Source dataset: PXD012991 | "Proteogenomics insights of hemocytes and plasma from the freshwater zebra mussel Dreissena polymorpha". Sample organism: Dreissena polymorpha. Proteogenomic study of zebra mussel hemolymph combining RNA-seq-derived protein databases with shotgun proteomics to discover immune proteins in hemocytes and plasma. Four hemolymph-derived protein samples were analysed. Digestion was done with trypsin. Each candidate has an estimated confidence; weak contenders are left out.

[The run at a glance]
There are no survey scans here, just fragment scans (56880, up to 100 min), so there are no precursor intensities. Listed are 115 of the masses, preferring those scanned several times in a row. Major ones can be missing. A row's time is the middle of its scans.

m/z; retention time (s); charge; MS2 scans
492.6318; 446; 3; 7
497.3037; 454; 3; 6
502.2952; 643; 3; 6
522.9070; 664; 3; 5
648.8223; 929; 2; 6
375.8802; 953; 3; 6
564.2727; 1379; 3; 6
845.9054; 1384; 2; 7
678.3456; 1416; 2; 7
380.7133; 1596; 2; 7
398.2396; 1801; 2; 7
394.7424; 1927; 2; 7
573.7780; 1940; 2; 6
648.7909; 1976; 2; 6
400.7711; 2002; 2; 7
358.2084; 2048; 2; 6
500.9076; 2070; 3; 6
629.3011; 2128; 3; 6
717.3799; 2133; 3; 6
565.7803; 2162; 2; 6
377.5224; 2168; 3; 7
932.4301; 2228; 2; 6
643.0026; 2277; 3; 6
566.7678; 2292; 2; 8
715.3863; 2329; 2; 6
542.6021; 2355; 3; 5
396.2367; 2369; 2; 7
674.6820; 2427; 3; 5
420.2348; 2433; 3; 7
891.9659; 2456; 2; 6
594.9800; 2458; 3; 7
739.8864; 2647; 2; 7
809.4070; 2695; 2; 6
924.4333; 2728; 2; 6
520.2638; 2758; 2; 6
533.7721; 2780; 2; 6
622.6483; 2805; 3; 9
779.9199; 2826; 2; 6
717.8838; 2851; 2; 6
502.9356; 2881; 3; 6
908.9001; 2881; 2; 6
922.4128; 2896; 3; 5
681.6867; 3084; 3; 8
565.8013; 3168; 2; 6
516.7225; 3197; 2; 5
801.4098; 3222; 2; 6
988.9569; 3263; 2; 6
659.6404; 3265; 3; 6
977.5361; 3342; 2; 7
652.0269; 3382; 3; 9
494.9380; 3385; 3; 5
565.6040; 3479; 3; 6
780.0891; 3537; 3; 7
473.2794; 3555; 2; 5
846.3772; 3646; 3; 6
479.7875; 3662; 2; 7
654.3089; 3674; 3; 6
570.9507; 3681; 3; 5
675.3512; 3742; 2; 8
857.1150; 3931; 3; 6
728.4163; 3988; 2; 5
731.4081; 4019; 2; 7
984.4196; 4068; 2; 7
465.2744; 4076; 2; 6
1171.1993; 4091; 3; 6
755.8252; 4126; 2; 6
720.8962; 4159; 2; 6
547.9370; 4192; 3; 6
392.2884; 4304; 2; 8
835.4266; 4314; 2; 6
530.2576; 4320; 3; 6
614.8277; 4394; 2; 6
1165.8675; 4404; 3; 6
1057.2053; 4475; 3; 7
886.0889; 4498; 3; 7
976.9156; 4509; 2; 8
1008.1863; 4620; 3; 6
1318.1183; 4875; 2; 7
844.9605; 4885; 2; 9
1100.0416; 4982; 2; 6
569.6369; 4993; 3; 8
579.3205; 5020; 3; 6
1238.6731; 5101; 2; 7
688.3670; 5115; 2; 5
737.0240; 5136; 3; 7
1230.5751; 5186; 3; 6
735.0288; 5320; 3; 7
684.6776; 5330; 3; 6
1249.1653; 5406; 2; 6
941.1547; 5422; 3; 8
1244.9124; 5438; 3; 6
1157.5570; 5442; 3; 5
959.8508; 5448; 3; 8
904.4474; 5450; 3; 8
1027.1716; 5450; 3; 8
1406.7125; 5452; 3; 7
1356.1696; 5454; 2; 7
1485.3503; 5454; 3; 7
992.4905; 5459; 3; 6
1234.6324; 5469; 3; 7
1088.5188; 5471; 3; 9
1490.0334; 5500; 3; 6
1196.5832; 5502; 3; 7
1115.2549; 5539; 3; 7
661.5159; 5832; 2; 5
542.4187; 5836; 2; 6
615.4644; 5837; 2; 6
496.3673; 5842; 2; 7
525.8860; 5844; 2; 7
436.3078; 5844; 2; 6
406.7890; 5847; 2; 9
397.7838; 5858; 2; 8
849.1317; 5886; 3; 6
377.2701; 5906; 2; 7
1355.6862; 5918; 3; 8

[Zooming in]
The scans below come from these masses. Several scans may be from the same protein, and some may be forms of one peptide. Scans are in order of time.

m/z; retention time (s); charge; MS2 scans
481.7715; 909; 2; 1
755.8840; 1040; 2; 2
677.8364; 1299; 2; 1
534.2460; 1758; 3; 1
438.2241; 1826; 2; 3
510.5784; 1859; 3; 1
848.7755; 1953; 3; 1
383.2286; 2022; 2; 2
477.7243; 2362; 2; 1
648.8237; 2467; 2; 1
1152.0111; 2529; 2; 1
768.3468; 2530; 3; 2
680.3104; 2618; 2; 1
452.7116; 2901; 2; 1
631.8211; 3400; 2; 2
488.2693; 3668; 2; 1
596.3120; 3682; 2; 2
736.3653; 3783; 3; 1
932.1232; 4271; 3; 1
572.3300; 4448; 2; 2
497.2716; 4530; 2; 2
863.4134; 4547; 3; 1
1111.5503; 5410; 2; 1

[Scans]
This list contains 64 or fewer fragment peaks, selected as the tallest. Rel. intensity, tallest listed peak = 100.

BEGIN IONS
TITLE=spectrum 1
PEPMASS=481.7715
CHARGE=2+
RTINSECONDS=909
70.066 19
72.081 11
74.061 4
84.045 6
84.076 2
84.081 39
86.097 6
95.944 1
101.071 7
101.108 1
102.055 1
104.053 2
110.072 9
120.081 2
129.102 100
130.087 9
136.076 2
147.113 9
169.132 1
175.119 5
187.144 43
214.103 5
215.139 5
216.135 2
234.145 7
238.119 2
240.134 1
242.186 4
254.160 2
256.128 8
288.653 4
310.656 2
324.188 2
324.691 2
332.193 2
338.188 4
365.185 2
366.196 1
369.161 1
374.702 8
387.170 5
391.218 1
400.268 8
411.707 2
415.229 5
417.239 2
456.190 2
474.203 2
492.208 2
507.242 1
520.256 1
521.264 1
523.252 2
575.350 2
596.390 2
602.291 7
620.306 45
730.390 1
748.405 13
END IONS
Fragment annotation: 70.066 -> immonium P, 74.061 -> a1, 84.081 -> immonium K-17, 86.097 -> immonium L/I, 101.108 -> immonium K, 104.053 -> immonium M, 129.102 -> y1-18, 130.087 -> y1-17, 147.113 -> y1, 187.144 -> a2, 215.139 -> b2, 216.135 -> y2-18, 234.145 -> y2, 238.119 -> int. PGT-18, 242.186 -> int. LK, 256.128 -> int. PGT, 310.656 -> y6^2+, 365.185 -> y3, 366.196 -> y7-17^2+, 374.702 -> y7^2+, 387.170 -> int. PGTM, 474.203 -> int. PGTMS, 523.252 -> y5, 602.291 -> y6-18, 620.306 -> y6, 730.390 -> y7-18, 748.405 -> y7
Proposed peptide: TLKPGTMSK (0.99)
Protein: Tyrosine-protein kinase (DPMN_083913, A0A9D3Y9P6)

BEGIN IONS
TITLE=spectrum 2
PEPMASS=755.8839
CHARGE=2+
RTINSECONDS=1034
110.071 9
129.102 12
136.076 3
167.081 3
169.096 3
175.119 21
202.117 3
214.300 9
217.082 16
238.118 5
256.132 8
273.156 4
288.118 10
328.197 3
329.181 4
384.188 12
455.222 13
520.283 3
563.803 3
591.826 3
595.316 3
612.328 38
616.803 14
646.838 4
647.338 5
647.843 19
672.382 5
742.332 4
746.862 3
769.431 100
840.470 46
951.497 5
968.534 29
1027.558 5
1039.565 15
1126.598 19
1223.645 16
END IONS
Fragment annotation: 169.096 -> int. AP, 175.119 -> y1, 217.082 -> b2, 238.118 -> int. APS-18, 256.132 -> int. APS, 288.118 -> b3, 384.188 -> int. PSAQ, 455.222 -> int. PSAQA, 520.283 -> y10^2+, 563.803 -> y11^2+, 595.316 -> int. PSGPQK, 612.328 -> y12^2+, 647.843 -> y13^2+, 672.382 -> y6, 742.332 -> b8, 769.431 -> y7, 840.470 -> y8, 951.497 -> y9-17, 968.534 -> y9, 1039.565 -> y10, 1126.598 -> y11, 1223.645 -> y12
Proposed peptide: TDAPSAQAPSGPQKR (0.99)
Protein: Tyrosine-protein kinase (DPMN_083913, A0A9D3Y9P6)

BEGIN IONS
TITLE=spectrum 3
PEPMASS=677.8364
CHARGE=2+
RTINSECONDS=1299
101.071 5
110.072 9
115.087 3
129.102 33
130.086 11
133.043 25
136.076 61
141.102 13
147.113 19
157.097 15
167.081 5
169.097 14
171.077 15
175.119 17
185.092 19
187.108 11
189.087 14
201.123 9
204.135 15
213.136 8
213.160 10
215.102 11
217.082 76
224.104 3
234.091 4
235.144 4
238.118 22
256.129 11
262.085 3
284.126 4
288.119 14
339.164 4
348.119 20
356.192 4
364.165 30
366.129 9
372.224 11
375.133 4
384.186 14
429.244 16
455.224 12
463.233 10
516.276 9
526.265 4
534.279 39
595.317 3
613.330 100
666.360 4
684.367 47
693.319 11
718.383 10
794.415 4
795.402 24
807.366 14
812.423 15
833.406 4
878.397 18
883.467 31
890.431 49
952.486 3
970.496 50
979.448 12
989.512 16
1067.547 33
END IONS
Relative to scan 2, this peptide measures about 156.10 Da lighter. Shared peaks include that scan's b2 and b3. Moved by the same mass: scan 2's y6 to 516.276 (y5 here), y7 to 613.330 (y6 here), y8 to 684.367 (y7 here), y9 to 812.423 (y8 here), y10 to 883.467 (y9 here).
Fragment annotation: 101.071 -> immonium Q, 129.102 -> y1-18, 130.086 -> y1-17, 141.102 -> int. AP-28, 147.113 -> y1, 157.097 -> int. PS-28, 167.081 -> int. PS-18, 169.097 -> int. AP, 185.092 -> int. PS, 189.087 -> a2, 217.082 -> b2, 238.118 -> int. APS-18, 256.129 -> int. APS, 284.126 -> int. DAP, 288.119 -> b3, 339.164 -> int. PSGP, 372.224 -> y3, 384.186 -> int. PSAQ, 429.244 -> y4, 455.224 -> int. PSAQA, 516.276 -> y5, 534.279 -> y11^2+, 595.317 -> y6-18, 613.330 -> y6, 666.360 -> y7-18, 684.367 -> y7, 794.415 -> y8-18, 795.402 -> y8-17, 812.423 -> y8, 883.467 -> y9, 952.486 -> y10-18, 970.496 -> y10, 1067.547 -> y11
Proposed peptide: TDAPSAQAPSGPQK (0.99)
Protein: Tyrosine-protein kinase (DPMN_083913, A0A9D3Y9P6)
Further peaks fit a co-eluting peptide: VDC(cam)TANTEVC(cam)GK [z=2] - 204.135 -> y2, 215.102 -> b2, 364.165 -> y3, 375.133 -> b3, 463.233 -> y4, 693.319 -> y6, 807.366 -> y7, 878.397 -> y8, 979.448 -> y9

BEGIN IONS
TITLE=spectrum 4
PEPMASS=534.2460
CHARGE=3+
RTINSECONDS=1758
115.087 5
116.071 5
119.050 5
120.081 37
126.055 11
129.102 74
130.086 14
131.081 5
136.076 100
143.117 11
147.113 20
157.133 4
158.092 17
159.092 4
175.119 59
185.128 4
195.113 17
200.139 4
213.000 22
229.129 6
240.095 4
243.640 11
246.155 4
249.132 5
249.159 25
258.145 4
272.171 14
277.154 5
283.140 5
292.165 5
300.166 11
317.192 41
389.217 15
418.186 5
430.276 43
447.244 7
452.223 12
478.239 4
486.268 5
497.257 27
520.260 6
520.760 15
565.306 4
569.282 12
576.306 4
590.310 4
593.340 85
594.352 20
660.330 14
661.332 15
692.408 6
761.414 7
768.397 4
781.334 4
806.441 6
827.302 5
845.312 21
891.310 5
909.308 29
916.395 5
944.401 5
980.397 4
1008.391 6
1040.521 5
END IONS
Fragment annotation: 136.076 -> immonium Y, 157.133 -> int. IA-28, 158.092 -> y1-17, 175.119 -> y1, 185.128 -> int. IA, 229.129 -> y2-17, 246.155 -> y2, 249.159 -> int. YI-28, 277.154 -> int. YI, 300.166 -> y3-17, 317.192 -> y3, 418.186 -> b3, 430.276 -> y4, 593.340 -> y5, 692.408 -> y6, 891.310 -> b8-18, 980.397 -> a9, 1008.391 -> b9
Proposed peptide: M(ox)RNM(ox)DDGGVYIAAR (0.99)
Protein: Tyrosine-protein kinase (DPMN_083913, A0A9D3Y9P6)

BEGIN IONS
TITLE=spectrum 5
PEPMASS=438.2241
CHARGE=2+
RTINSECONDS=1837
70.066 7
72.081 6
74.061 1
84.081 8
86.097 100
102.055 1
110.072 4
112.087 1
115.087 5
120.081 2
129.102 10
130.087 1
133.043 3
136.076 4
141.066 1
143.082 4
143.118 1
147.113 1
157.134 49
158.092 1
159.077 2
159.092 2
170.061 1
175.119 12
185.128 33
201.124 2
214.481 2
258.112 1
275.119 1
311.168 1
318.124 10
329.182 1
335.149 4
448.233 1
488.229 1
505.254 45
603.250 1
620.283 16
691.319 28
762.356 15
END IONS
Fragment annotation: 86.097 -> immonium L/I, 112.087 -> immonium R-17, 115.087 -> int. AA-28, 133.043 -> immonium C(cam), 143.082 -> int. AA, 157.134 -> a2, 158.092 -> y1-17, 175.119 -> y1, 185.128 -> b2, 318.124 -> y2-17, 335.149 -> y2, 448.233 -> y3, 488.229 -> y4-17, 505.254 -> y4, 603.250 -> y5-17, 620.283 -> y5, 691.319 -> y6, 762.356 -> y7
Proposed peptide: LAADGLC(cam)R (0.99)
Protein: Tyrosine-protein kinase (DPMN_083913, A0A9D3Y9P6)

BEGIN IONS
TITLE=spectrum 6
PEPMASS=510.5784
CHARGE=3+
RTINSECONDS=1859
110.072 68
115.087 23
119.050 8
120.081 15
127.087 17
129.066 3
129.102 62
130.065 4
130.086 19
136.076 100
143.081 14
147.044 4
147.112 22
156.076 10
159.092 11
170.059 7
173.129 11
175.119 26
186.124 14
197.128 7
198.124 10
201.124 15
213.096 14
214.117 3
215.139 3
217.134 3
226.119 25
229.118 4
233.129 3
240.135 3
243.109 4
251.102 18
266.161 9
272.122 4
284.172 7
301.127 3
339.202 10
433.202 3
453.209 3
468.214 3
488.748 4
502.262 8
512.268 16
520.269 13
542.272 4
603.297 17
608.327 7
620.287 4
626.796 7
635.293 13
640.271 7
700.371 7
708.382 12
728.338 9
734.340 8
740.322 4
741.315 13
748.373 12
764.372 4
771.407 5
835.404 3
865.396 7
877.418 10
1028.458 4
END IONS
Fragment annotation: 110.072 -> immonium H, 129.102 -> y1-18, 130.086 -> y1-17, 136.076 -> immonium Y, 147.112 -> y1, 233.129 -> a2, 243.109 -> b2-18, 266.161 -> y2-18, 284.172 -> y2, 339.202 -> int. PQL, 433.202 -> y7^2+, 502.262 -> b4, 512.268 -> y4, 542.272 -> int. QLYH, 626.796 -> y10-17^2+, 728.338 -> y6, 865.396 -> y7, 1028.458 -> y8
Proposed peptide: YPQLYHSEPMHK (0.99)
Protein: Glutathione S-transferase 3, mitochondrial (DPMN_100136, A0A9D4LF80)

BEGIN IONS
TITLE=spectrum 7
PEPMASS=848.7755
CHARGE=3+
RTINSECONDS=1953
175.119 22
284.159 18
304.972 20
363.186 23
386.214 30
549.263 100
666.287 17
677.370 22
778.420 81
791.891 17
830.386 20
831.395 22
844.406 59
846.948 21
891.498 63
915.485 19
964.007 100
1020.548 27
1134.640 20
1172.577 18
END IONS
Fragment annotation: 175.119 -> y1, 284.159 -> b3-18, 386.214 -> y3, 666.287 -> int. PHSQTD, 677.370 -> y5, 778.420 -> y6, 846.948 -> y14^2+, 891.498 -> y7, 915.485 -> y15^2+, 964.007 -> y16^2+, 1020.548 -> y8, 1172.577 -> y20^2+
Proposed peptide: LSTSQTPHSQTDKLELTKYPNR (0.90)
Protein: carnitine O-palmitoyltransferase (DPMN_049566, A0A9D4CFY1)

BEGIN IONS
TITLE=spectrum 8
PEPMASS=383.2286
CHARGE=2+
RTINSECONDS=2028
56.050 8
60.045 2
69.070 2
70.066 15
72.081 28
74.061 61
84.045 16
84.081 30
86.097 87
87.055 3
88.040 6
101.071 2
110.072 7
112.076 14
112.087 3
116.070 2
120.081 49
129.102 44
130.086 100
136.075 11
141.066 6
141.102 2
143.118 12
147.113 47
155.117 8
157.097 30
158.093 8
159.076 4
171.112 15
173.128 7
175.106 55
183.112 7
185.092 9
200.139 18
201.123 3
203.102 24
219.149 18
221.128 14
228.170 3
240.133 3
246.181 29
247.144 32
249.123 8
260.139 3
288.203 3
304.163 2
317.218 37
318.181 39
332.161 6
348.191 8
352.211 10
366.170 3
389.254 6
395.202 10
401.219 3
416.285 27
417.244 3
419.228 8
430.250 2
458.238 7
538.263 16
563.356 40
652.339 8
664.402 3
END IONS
Fragment annotation: 72.081 -> immonium V, 74.061 -> a1, 84.081 -> immonium K-17, 120.081 -> immonium F, 129.102 -> y1-18, 130.086 -> y1-17, 143.118 -> int. VA-28, 147.113 -> y1, 171.112 -> int. VA, 175.106 -> a2, 185.092 -> b2-18, 203.102 -> b2, 219.149 -> int. FV-28, 221.128 -> int. TF-28, 228.170 -> y2-18, 246.181 -> y2, 247.144 -> int. FV, 249.123 -> int. TF, 317.218 -> y3, 318.181 -> int. FVA, 332.161 -> b3-18, 348.191 -> int. TFV, 416.285 -> y4, 419.228 -> int. TFVA, 563.356 -> y5, 664.402 -> y6
Proposed peptide: TTFVAVK (0.99)
Protein: Tyrosine-protein kinase (DPMN_083913, A0A9D3Y9P6)

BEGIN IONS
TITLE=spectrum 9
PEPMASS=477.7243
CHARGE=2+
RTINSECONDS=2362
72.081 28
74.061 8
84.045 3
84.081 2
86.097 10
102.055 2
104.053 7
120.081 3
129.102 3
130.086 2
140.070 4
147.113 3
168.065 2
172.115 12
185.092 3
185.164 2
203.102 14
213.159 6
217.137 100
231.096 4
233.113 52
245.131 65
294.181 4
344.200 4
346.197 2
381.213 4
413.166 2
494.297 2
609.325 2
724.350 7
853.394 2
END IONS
Fragment annotation: 74.061 -> a1, 84.045 -> immonium E-18, 84.081 -> immonium K-17, 86.097 -> immonium L/I, 102.055 -> immonium E, 120.081 -> immonium F, 129.102 -> y1-18, 130.086 -> y1-17, 147.113 -> y1, 203.102 -> a2, 231.096 -> b2, 294.181 -> y2, 381.213 -> y3, 494.297 -> y4, 609.325 -> y5, 724.350 -> y6, 853.394 -> y7
Proposed peptide: TEDDLSFK (0.99)
Protein: Tyrosine-protein kinase (DPMN_083913, A0A9D3Y9P6)

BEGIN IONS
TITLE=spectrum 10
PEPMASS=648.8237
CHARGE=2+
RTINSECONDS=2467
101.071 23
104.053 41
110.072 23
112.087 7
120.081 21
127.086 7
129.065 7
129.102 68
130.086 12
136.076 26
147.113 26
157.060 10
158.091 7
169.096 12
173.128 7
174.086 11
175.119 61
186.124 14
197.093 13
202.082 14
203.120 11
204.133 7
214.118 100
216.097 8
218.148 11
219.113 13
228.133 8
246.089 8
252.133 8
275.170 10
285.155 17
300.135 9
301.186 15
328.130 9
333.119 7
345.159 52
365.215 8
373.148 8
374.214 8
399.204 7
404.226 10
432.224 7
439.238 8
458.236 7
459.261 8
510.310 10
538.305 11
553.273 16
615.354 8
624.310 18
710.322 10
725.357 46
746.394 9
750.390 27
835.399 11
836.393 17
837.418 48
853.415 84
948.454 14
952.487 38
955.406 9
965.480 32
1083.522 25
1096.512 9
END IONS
Fragment annotation: 101.071 -> immonium Q, 104.053 -> immonium M, 112.087 -> immonium R-17, 136.076 -> immonium Y, 158.091 -> y1-17, 175.119 -> y1, 186.124 -> a2, 197.093 -> b2-17, 214.118 -> b2, 216.097 -> int. SQ, 228.133 -> int. VQ, 246.089 -> int. NM, 328.130 -> b3-17, 345.159 -> b3, 553.273 -> y4, 624.310 -> y5, 725.357 -> y6, 835.399 -> y7-18, 836.393 -> y7-17, 853.415 -> y7, 952.487 -> y8, 1083.522 -> y9
Proposed peptide: VNMVQTASQYR (0.99)
Protein: protein-tyrosine-phosphatase (DPMN_066464, A0A9D3YZ09)

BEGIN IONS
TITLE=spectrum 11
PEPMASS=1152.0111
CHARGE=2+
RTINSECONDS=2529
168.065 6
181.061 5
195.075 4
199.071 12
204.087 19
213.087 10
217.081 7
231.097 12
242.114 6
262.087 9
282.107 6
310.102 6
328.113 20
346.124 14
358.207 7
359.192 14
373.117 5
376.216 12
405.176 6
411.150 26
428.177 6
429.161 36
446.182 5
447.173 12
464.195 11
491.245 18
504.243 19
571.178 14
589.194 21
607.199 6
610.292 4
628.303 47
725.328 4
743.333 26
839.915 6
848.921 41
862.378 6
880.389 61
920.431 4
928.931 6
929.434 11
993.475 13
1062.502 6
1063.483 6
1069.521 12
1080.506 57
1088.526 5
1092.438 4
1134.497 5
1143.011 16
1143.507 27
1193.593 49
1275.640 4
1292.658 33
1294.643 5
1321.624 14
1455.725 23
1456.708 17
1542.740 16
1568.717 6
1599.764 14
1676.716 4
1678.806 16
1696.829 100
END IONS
Fragment annotation: 199.071 -> b2-18, 213.087 -> int. ET-18, 217.081 -> b2, 231.097 -> int. ET, 242.114 -> int. PGS, 262.087 -> int. TC(cam), 328.113 -> b3-18, 346.124 -> b3, 358.207 -> y3-18, 359.192 -> y3-17, 376.216 -> y3, 405.176 -> int. PGSY, 429.161 -> b4-18, 447.173 -> b4, 491.245 -> y4, 504.243 -> int. PGSYV, 589.194 -> b5-18, 607.199 -> b5, 610.292 -> y5-18, 628.303 -> y5, 725.328 -> y6-18, 743.333 -> y6, 839.915 -> y15-18^2+, 848.921 -> y15^2+, 862.378 -> y7-18, 880.389 -> y7, 920.431 -> y16-17^2+, 928.931 -> y16^2+, 929.434 -> y16^2+ isotope, 993.475 -> y8, 1062.502 -> y9-18, 1063.483 -> y9-17, 1080.506 -> y9, 1092.438 -> b10-18, 1143.011 -> prec-18^2+, 1143.507 -> prec-17^2+, 1193.593 -> y10, 1275.640 -> y11-17, 1292.658 -> y11, 1455.725 -> y12, 1542.740 -> y13, 1599.764 -> y14, 1678.806 -> y15-18, 1696.829 -> y15
Proposed peptide: ESETC(cam)PGSYVLSIHDHDQTK (0.99)
Protein: Tyrosine-protein kinase (DPMN_083913, A0A9D3Y9P6)

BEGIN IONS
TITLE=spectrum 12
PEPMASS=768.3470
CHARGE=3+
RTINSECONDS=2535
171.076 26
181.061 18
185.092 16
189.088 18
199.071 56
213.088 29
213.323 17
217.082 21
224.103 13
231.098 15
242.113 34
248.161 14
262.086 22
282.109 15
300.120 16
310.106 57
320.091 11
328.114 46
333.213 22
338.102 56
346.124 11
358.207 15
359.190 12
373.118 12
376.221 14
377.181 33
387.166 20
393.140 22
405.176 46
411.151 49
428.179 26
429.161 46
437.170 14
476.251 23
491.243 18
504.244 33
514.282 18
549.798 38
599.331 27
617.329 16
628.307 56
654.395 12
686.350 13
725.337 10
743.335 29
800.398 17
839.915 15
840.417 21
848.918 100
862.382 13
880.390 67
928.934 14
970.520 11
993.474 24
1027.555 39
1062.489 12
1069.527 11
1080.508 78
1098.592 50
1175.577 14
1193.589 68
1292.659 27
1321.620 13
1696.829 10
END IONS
Same neutral mass as scan 11, in a different charge state and at about the same time. Recurring here: scan 11's y7, y8, y9, y10, y11, y15, y15^2+ and y16^2+.
Fragment annotation: 189.088 -> a2, 199.071 -> b2-18, 213.088 -> int. ET-18, 217.082 -> b2, 224.103 -> int. PGS-18, 231.098 -> int. ET, 242.113 -> int. PGS, 248.161 -> y2, 262.086 -> int. TC(cam), 328.114 -> b3-18, 346.124 -> b3, 358.207 -> y3-18, 359.190 -> y3-17, 376.221 -> y3, 405.176 -> int. PGSY, 429.161 -> b4-18, 491.243 -> y4, 504.244 -> int. PGSYV, 617.329 -> int. PGSYVL, 628.307 -> y5, 725.337 -> y19^3+, 743.335 -> y6, 800.398 -> y14^2+, 839.915 -> y15-18^2+, 840.417 -> y15-18^2+ isotope, 848.918 -> y15^2+, 862.382 -> y7-18, 880.390 -> y7, 928.934 -> y16^2+, 993.474 -> y8, 1062.489 -> y9-18, 1080.508 -> y9, 1175.577 -> y10-18, 1193.589 -> y10, 1292.659 -> y11, 1696.829 -> y15
Proposed peptide: ESETC(cam)PGSYVLSIHDHDQTK (0.99)
Protein: Tyrosine-protein kinase (DPMN_083913, A0A9D3Y9P6)

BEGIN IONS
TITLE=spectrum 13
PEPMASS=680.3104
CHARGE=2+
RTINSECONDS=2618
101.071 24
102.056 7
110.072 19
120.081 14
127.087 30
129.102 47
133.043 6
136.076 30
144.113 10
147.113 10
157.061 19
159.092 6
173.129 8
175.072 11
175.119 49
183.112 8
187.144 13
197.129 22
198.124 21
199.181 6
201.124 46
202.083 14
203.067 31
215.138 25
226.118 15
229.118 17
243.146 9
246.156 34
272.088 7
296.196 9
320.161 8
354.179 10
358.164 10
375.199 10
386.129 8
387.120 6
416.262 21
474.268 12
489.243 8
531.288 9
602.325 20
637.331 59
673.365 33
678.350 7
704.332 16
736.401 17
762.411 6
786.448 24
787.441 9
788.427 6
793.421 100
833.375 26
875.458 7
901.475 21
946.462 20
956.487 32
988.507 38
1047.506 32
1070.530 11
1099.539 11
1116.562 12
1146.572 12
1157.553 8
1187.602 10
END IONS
Fragment annotation: 102.056 -> immonium E, 136.076 -> immonium Y, 175.072 -> a2, 175.119 -> y1, 203.067 -> b2, 246.156 -> y2, 272.088 -> b3-18, 320.161 -> int. YGV, 375.199 -> y3, 386.129 -> b4-18, 474.268 -> y4, 637.331 -> y5, 736.401 -> y6, 793.421 -> y7, 956.487 -> y8, 1070.530 -> y9, 1157.553 -> y10
Proposed peptide: SDSNYGVYVEAR (0.99)
Protein: Glycoside hydrolase family 31 TIM barrel domain-containing protein (DPMN_094359, A0A9D4L4M4)
Further peaks fit a co-eluting peptide: LTVTLENTGQER [z=2] - 215.138 -> b2, 489.243 -> y4, 704.332 -> y6, 833.375 -> y7, 946.462 -> y8, 1047.506 -> y9, 1146.572 -> y10

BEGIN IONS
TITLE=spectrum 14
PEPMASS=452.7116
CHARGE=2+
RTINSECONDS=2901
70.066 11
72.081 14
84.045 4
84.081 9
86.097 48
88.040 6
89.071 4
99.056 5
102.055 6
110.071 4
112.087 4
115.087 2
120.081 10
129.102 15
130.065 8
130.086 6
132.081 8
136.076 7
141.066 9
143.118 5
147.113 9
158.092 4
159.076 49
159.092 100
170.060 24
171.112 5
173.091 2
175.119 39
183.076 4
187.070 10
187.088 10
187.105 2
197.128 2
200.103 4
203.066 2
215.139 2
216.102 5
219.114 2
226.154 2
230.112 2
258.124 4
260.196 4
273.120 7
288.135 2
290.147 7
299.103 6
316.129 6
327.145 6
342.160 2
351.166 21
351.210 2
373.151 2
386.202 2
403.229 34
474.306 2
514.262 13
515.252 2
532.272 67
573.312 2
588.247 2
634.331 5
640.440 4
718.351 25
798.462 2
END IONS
Fragment annotation: 84.045 -> immonium E-18, 86.097 -> immonium L/I, 88.040 -> a1, 102.055 -> immonium E, 112.087 -> immonium R-17, 158.092 -> y1-17, 159.076 -> a2, 159.092 -> immonium W, 175.119 -> y1, 187.070 -> b2, 258.124 -> y4-17^2+, 273.120 -> y2-17, 288.135 -> int. WE-28, 290.147 -> y2, 316.129 -> int. WE, 351.166 -> y5-17^2+, 373.151 -> b3, 386.202 -> y3-17, 403.229 -> y3, 514.262 -> y4-18, 532.272 -> y4, 718.351 -> y5
Proposed peptide: DAWEIDR (0.98)
Protein: Tyrosine-protein kinase (DPMN_083913, A0A9D3Y9P6)

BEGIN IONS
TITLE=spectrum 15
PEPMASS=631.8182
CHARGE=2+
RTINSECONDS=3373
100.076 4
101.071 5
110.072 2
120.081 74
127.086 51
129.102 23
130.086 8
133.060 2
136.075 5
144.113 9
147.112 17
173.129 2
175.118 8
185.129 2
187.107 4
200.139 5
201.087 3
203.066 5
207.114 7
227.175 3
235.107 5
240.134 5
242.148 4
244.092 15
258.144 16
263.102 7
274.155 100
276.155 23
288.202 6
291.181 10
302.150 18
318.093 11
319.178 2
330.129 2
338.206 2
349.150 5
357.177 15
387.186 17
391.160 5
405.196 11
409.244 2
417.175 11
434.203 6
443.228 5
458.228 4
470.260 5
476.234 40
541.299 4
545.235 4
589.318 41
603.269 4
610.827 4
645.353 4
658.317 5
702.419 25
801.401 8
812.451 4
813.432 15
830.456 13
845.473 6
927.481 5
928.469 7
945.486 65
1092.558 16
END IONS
Fragment annotation: 120.081 -> immonium F, 175.118 -> y1, 207.114 -> a2, 235.107 -> b2, 349.150 -> b3, 603.269 -> y5, 801.401 -> y7
Proposed peptide: SFNLVVC(cam)PNGR (0.75) or something else (0.25)
Protein: carnitine O-palmitoyltransferase (DPMN_049566, A0A9D4CFY1), if the peptide is right

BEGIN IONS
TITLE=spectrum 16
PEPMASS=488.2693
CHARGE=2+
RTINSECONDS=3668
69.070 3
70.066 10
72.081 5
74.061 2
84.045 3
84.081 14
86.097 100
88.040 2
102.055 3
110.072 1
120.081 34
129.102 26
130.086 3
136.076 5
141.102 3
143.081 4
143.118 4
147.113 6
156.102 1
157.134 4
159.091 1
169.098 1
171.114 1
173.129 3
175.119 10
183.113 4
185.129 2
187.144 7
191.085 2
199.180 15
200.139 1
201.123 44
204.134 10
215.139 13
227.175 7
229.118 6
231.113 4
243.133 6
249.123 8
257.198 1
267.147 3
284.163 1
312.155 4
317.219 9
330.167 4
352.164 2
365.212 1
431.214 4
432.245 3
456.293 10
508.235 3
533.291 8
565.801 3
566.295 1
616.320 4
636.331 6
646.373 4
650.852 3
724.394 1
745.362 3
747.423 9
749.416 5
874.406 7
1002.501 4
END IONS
Fragment annotation: 74.061 -> immonium T, 84.081 -> immonium K-17, 86.097 -> immonium L/I, 88.040 -> a1, 129.102 -> y1-18, 130.086 -> y1-17, 143.118 -> int. IG-28, 147.113 -> y1, 171.114 -> int. IG, 187.144 -> int. LT-28, 201.123 -> a2, 204.134 -> y2, 215.139 -> int. LT, 229.118 -> b2, 267.147 -> y5^2+, 312.155 -> b3-18, 317.219 -> y3, 330.167 -> b3, 365.212 -> y7-18^2+, 431.214 -> int. TLTD, 432.245 -> y4, 533.291 -> y5, 646.373 -> y6, 747.423 -> y7
Proposed peptide: DLTLTDIGK (0.99)
Protein: Tyrosine-protein kinase (DPMN_083913, A0A9D3Y9P6)

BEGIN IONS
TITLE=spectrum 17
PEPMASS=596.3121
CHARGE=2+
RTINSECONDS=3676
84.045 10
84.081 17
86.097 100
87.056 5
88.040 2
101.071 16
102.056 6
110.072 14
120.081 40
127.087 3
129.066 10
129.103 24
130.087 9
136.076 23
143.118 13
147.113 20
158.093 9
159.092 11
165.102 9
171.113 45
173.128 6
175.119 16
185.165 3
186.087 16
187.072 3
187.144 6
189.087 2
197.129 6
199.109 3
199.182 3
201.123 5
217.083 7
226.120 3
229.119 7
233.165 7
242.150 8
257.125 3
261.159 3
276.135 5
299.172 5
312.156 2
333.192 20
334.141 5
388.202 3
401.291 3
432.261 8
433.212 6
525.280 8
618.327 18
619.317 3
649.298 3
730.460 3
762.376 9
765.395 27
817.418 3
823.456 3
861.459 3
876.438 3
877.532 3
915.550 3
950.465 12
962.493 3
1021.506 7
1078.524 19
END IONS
Fragment annotation: 84.045 -> immonium E-18, 84.081 -> immonium K-17, 86.097 -> immonium L/I, 101.071 -> immonium Q, 102.056 -> immonium E, 120.081 -> immonium F, 129.066 -> int. GA, 129.103 -> y1-18, 130.087 -> y1-17, 143.118 -> a2, 147.113 -> y1, 158.093 -> int. GQ-28, 159.092 -> immonium W, 171.113 -> b2, 186.087 -> int. GQ, 187.072 -> int. GE, 201.123 -> int. EV-28, 229.119 -> int. EV, 242.150 -> b3, 257.125 -> int. AGQ, 276.135 -> int. QF, 299.172 -> b4, 333.192 -> y2, 334.141 -> int. FGE, 432.261 -> y3, 433.212 -> int. FGEV, 618.327 -> y5, 765.395 -> y6, 950.465 -> y8, 1021.506 -> y9, 1078.524 -> y10
Proposed peptide: LGAGQFGEVWK (0.99)
Protein: Tyrosine-protein kinase (DPMN_083913, A0A9D3Y9P6)

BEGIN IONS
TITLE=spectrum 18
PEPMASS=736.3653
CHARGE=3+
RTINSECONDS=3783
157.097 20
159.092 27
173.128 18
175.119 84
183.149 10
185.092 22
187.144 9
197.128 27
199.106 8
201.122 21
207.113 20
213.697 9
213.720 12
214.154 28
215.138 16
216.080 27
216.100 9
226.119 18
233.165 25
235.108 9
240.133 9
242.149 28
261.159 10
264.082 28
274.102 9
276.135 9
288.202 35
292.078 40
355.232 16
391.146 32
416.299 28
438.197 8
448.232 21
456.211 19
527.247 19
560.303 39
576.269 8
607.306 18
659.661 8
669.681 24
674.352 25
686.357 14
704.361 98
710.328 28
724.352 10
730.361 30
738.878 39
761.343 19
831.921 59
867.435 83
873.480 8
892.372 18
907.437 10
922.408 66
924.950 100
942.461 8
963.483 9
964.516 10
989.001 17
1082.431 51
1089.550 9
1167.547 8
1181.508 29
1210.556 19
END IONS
Fragment annotation: 159.092 -> immonium W, 175.119 -> y1, 355.232 -> int. LQL, 456.211 -> b4-18, 527.247 -> b5-18, 560.303 -> y9^2+, 674.352 -> y11^2+, 730.361 -> prec-18^3+, 738.878 -> y12^2+, 831.921 -> y13^2+, 867.435 -> y14^2+, 924.950 -> y15^2+, 963.483 -> y8, 989.001 -> y16^2+
Proposed peptide: ETKDAWEIDRSTLQLMDR (0.99)
Protein: Tyrosine-protein kinase (DPMN_083913, A0A9D3Y9P6)

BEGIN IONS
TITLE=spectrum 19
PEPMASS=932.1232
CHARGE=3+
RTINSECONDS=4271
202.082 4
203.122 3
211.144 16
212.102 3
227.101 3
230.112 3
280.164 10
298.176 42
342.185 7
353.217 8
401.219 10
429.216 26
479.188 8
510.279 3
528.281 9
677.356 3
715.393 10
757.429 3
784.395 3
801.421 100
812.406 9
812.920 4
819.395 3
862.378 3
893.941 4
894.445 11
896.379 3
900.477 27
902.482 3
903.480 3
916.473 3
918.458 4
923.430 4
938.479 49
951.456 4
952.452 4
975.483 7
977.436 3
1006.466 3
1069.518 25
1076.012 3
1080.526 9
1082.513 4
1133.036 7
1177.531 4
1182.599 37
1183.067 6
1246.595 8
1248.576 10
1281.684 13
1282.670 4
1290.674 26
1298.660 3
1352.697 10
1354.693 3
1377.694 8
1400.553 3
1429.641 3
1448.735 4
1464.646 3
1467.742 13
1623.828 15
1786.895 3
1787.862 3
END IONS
Fragment annotation: 202.082 -> int. NS, 211.144 -> int. PI, 280.164 -> b3-18, 298.176 -> b3, 342.185 -> int. PIM, 401.219 -> y8^2+, 429.216 -> b4, 479.188 -> int. NSNY, 510.279 -> b5-18, 528.281 -> b5, 784.395 -> y8-17, 801.421 -> y8, 812.406 -> y16^2+, 893.941 -> y17^2+, 894.445 -> y17^2+ isotope, 938.479 -> y9, 975.483 -> y18^2+, 1006.466 -> b9, 1069.518 -> y10, 1076.012 -> y20^2+, 1133.036 -> y21^2+, 1182.599 -> y11, 1281.684 -> y12, 1352.697 -> y13, 1467.742 -> y14, 1623.828 -> y16, 1786.895 -> y17
Proposed peptide: SPIMVNSNYYGVDAVLMHPTTNAAAR via the M+2 peak (0.98)
Protein: carnitine O-palmitoyltransferase (DPMN_049566, A0A9D4CFY1)

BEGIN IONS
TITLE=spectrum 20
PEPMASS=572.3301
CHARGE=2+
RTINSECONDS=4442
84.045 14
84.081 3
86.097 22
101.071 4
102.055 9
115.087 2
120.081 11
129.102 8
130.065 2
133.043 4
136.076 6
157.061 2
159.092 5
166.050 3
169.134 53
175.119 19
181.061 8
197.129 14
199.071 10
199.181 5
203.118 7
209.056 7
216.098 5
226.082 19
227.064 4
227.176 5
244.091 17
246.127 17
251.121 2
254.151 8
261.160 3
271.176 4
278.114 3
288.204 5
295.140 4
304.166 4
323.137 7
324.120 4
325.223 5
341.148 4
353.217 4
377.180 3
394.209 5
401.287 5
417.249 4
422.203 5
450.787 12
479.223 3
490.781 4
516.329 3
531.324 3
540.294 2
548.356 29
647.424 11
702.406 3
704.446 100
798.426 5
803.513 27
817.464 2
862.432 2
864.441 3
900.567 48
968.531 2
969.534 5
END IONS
Fragment annotation: 84.045 -> immonium E-18, 86.097 -> immonium L/I, 102.055 -> a1, 120.081 -> immonium F, 169.134 -> int. PV-28, 175.119 -> y1, 197.129 -> int. PV, 199.181 -> int. LI-28, 216.098 -> a2, 226.082 -> b2-18, 227.064 -> b2-17, 227.176 -> int. LI, 244.091 -> b2, 254.151 -> int. PVG, 261.160 -> int. FL, 271.176 -> y2-17, 288.204 -> y2, 304.166 -> int. GVF, 323.137 -> b3-18, 324.120 -> b3-17, 341.148 -> b3, 353.217 -> int. PVGV, 401.287 -> y3, 417.249 -> int. GVFL, 422.203 -> b4-18, 450.787 -> y8^2+, 479.223 -> b5-18, 531.324 -> y4-17, 548.356 -> y4, 647.424 -> y5, 704.446 -> y6, 803.513 -> y7, 900.567 -> y8, 969.534 -> b9
Proposed peptide: ENPVGVFLIR (0.99)
Protein: Tyrosine-protein kinase (DPMN_083913, A0A9D3Y9P6)

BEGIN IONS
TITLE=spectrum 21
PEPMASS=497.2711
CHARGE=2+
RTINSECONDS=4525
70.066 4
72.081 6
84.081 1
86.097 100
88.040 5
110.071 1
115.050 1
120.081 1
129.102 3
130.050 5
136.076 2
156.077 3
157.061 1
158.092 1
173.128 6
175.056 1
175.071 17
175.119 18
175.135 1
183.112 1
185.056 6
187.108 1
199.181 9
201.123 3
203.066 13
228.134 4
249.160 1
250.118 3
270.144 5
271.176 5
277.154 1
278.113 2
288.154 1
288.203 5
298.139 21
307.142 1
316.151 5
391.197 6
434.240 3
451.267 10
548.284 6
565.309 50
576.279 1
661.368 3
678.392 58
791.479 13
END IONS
Fragment annotation: 86.097 -> immonium L/I, 88.040 -> a1, 136.076 -> immonium Y, 158.092 -> y1-17, 173.128 -> int. SL-28, 175.071 -> a2, 175.119 -> y1, 183.112 -> int. SL-18, 185.056 -> b2-18, 201.123 -> int. SL, 203.066 -> b2, 228.134 -> int. LN, 249.160 -> int. YL-28, 250.118 -> int. NY-28, 271.176 -> y2-17, 277.154 -> int. YL, 278.113 -> int. NY, 288.154 -> a3, 288.203 -> y2, 298.139 -> b3-18, 316.151 -> b3, 391.197 -> int. LNY, 434.240 -> y3-17, 451.267 -> y3, 548.284 -> y4-17, 565.309 -> y4, 661.368 -> y5-17, 678.392 -> y5, 791.479 -> y6
Proposed peptide: DSLLNYLR (0.99)
Protein: Tyrosine-protein kinase (DPMN_083913, A0A9D3Y9P6)

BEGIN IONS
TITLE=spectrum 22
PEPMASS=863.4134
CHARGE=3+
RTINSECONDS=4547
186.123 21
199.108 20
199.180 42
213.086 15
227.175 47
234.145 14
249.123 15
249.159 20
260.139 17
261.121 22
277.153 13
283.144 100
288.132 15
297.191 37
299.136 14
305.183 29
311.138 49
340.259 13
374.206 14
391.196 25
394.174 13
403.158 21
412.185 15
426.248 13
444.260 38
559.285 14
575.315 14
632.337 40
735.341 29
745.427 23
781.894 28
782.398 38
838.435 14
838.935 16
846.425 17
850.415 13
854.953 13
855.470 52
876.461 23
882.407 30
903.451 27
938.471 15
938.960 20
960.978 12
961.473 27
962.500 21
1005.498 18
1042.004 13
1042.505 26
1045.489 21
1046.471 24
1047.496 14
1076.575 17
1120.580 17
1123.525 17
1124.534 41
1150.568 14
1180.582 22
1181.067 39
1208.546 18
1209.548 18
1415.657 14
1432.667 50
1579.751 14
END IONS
Fragment annotation: 234.145 -> y2, 283.144 -> a2, 297.191 -> int. PAK, 299.136 -> int. PNS, 305.183 -> y3, 311.138 -> b2, 394.174 -> b3-18, 403.158 -> int. TWD, 412.185 -> b3, 444.260 -> int. PAKF, 632.337 -> y6, 745.427 -> y7, 876.461 -> y8, 938.471 -> y17^2+, 1005.498 -> y9, 1415.657 -> y13-17, 1432.667 -> y13, 1579.751 -> y14
Proposed peptide: YFTWDPAKFPNSEEMINNVASK (0.99)
Protein: Glycoside hydrolase family 31 TIM barrel domain-containing protein (DPMN_094359, A0A9D4L4M4)

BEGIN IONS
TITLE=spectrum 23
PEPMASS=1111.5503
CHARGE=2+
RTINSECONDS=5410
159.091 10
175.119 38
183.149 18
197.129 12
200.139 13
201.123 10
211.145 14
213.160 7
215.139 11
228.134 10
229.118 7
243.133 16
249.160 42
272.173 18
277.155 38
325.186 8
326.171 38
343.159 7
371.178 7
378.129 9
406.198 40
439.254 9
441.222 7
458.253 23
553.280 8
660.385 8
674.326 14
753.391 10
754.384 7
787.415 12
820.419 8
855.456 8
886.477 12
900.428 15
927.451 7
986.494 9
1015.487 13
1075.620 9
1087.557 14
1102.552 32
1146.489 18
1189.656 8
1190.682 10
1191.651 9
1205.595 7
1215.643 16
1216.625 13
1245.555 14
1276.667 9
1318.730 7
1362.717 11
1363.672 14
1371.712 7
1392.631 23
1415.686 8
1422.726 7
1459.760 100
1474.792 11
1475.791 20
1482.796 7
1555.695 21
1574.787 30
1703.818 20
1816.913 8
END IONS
Fragment annotation: 159.091 -> immonium W, 175.119 -> y1, 201.123 -> int. LS, 213.160 -> int. VL, 215.139 -> int. LE-28, 229.118 -> int. EV, 243.133 -> int. LE, 249.160 -> a2, 277.155 -> b2, 406.198 -> b3, 441.222 -> y3-17, 458.253 -> y3, 674.326 -> y5, 787.415 -> y6, 886.477 -> y7, 1102.552 -> y9, 1215.643 -> y10, 1362.717 -> y11, 1459.760 -> y12, 1574.787 -> y13, 1703.818 -> y14, 1816.913 -> y15
Proposed peptide: YLEIEDPFLSEVLSEPWR (0.99)
Protein: carnitine O-palmitoyltransferase (DPMN_049566, A0A9D4CFY1)

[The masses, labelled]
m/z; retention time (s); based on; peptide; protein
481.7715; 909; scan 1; TLKPGTMSK; Tyrosine-protein kinase (A0A9D3Y9P6)
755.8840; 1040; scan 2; TDAPSAQAPSGPQKR; Tyrosine-protein kinase (A0A9D3Y9P6)
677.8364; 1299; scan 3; TDAPSAQAPSGPQK; Tyrosine-protein kinase (A0A9D3Y9P6)
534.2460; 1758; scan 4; M(ox)RNM(ox)DDGGVYIAAR; Tyrosine-protein kinase (A0A9D3Y9P6)
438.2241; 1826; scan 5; LAADGLC(cam)R; Tyrosine-protein kinase (A0A9D3Y9P6)
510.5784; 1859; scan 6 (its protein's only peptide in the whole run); YPQLYHSEPMHK; Glutathione S-transferase 3, mitochondrial (A0A9D4LF80) (rests on one peptide)
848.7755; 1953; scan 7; LSTSQTPHSQTDKLELTKYPNR; carnitine O-palmitoyltransferase (A0A9D4CFY1)
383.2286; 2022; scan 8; TTFVAVK; Tyrosine-protein kinase (A0A9D3Y9P6)
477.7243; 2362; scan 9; TEDDLSFK; Tyrosine-protein kinase (A0A9D3Y9P6)
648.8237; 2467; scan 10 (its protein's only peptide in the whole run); VNMVQTASQYR; protein-tyrosine-phosphatase (A0A9D3YZ09) (rests on one peptide)
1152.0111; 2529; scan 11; ESETC(cam)PGSYVLSIHDHDQTK; Tyrosine-protein kinase (A0A9D3Y9P6)
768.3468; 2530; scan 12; ESETC(cam)PGSYVLSIHDHDQTK; Tyrosine-protein kinase (A0A9D3Y9P6)
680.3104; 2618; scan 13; SDSNYGVYVEAR; Glycoside hydrolase family 31 TIM barrel domain-containing protein (A0A9D4L4M4)
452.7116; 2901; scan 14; DAWEIDR; Tyrosine-protein kinase (A0A9D3Y9P6)
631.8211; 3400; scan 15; SFNLVVC(cam)PNGR (uncertain); carnitine O-palmitoyltransferase (A0A9D4CFY1), if the peptide is right
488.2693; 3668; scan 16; DLTLTDIGK; Tyrosine-protein kinase (A0A9D3Y9P6)
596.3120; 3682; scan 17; LGAGQFGEVWK; Tyrosine-protein kinase (A0A9D3Y9P6)
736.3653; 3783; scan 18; ETKDAWEIDRSTLQLMDR; Tyrosine-protein kinase (A0A9D3Y9P6)
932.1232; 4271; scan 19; SPIMVNSNYYGVDAVLMHPTTNAAAR via the M+2 peak; carnitine O-palmitoyltransferase (A0A9D4CFY1)
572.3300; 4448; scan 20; ENPVGVFLIR; Tyrosine-protein kinase (A0A9D3Y9P6)
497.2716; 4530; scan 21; DSLLNYLR; Tyrosine-protein kinase (A0A9D3Y9P6)
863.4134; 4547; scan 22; YFTWDPAKFPNSEEMINNVASK; Glycoside hydrolase family 31 TIM barrel domain-containing protein (A0A9D4L4M4)
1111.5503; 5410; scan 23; YLEIEDPFLSEVLSEPWR; carnitine O-palmitoyltransferase (A0A9D4CFY1)

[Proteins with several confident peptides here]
- Scans 1, 2, 3, 4, 5, 8, 9, 11, 12, 14, 16, 17, 18, 20 and 21: 14 peptides of Tyrosine-protein kinase (DPMN_083913, A0A9D3Y9P6). These scans cover residues 10-18, 42-56, 67-74, 144-173, 184-197, 212-219, 238-266, 272-287 and 333-340 of its 486 residues.
- Scans 7, 19 and 23: 3 peptides of carnitine O-palmitoyltransferase (DPMN_049566, A0A9D4CFY1). These scans cover residues 95-120 and 512-551 of its 614 residues. Scan 15 may belong here too.
- Scans 13 and 22: 2 peptides of Glycoside hydrolase family 31 TIM barrel domain-containing protein (DPMN_094359, A0A9D4L4M4). These scans cover residues 48-69 and 83-94 of its 282 residues.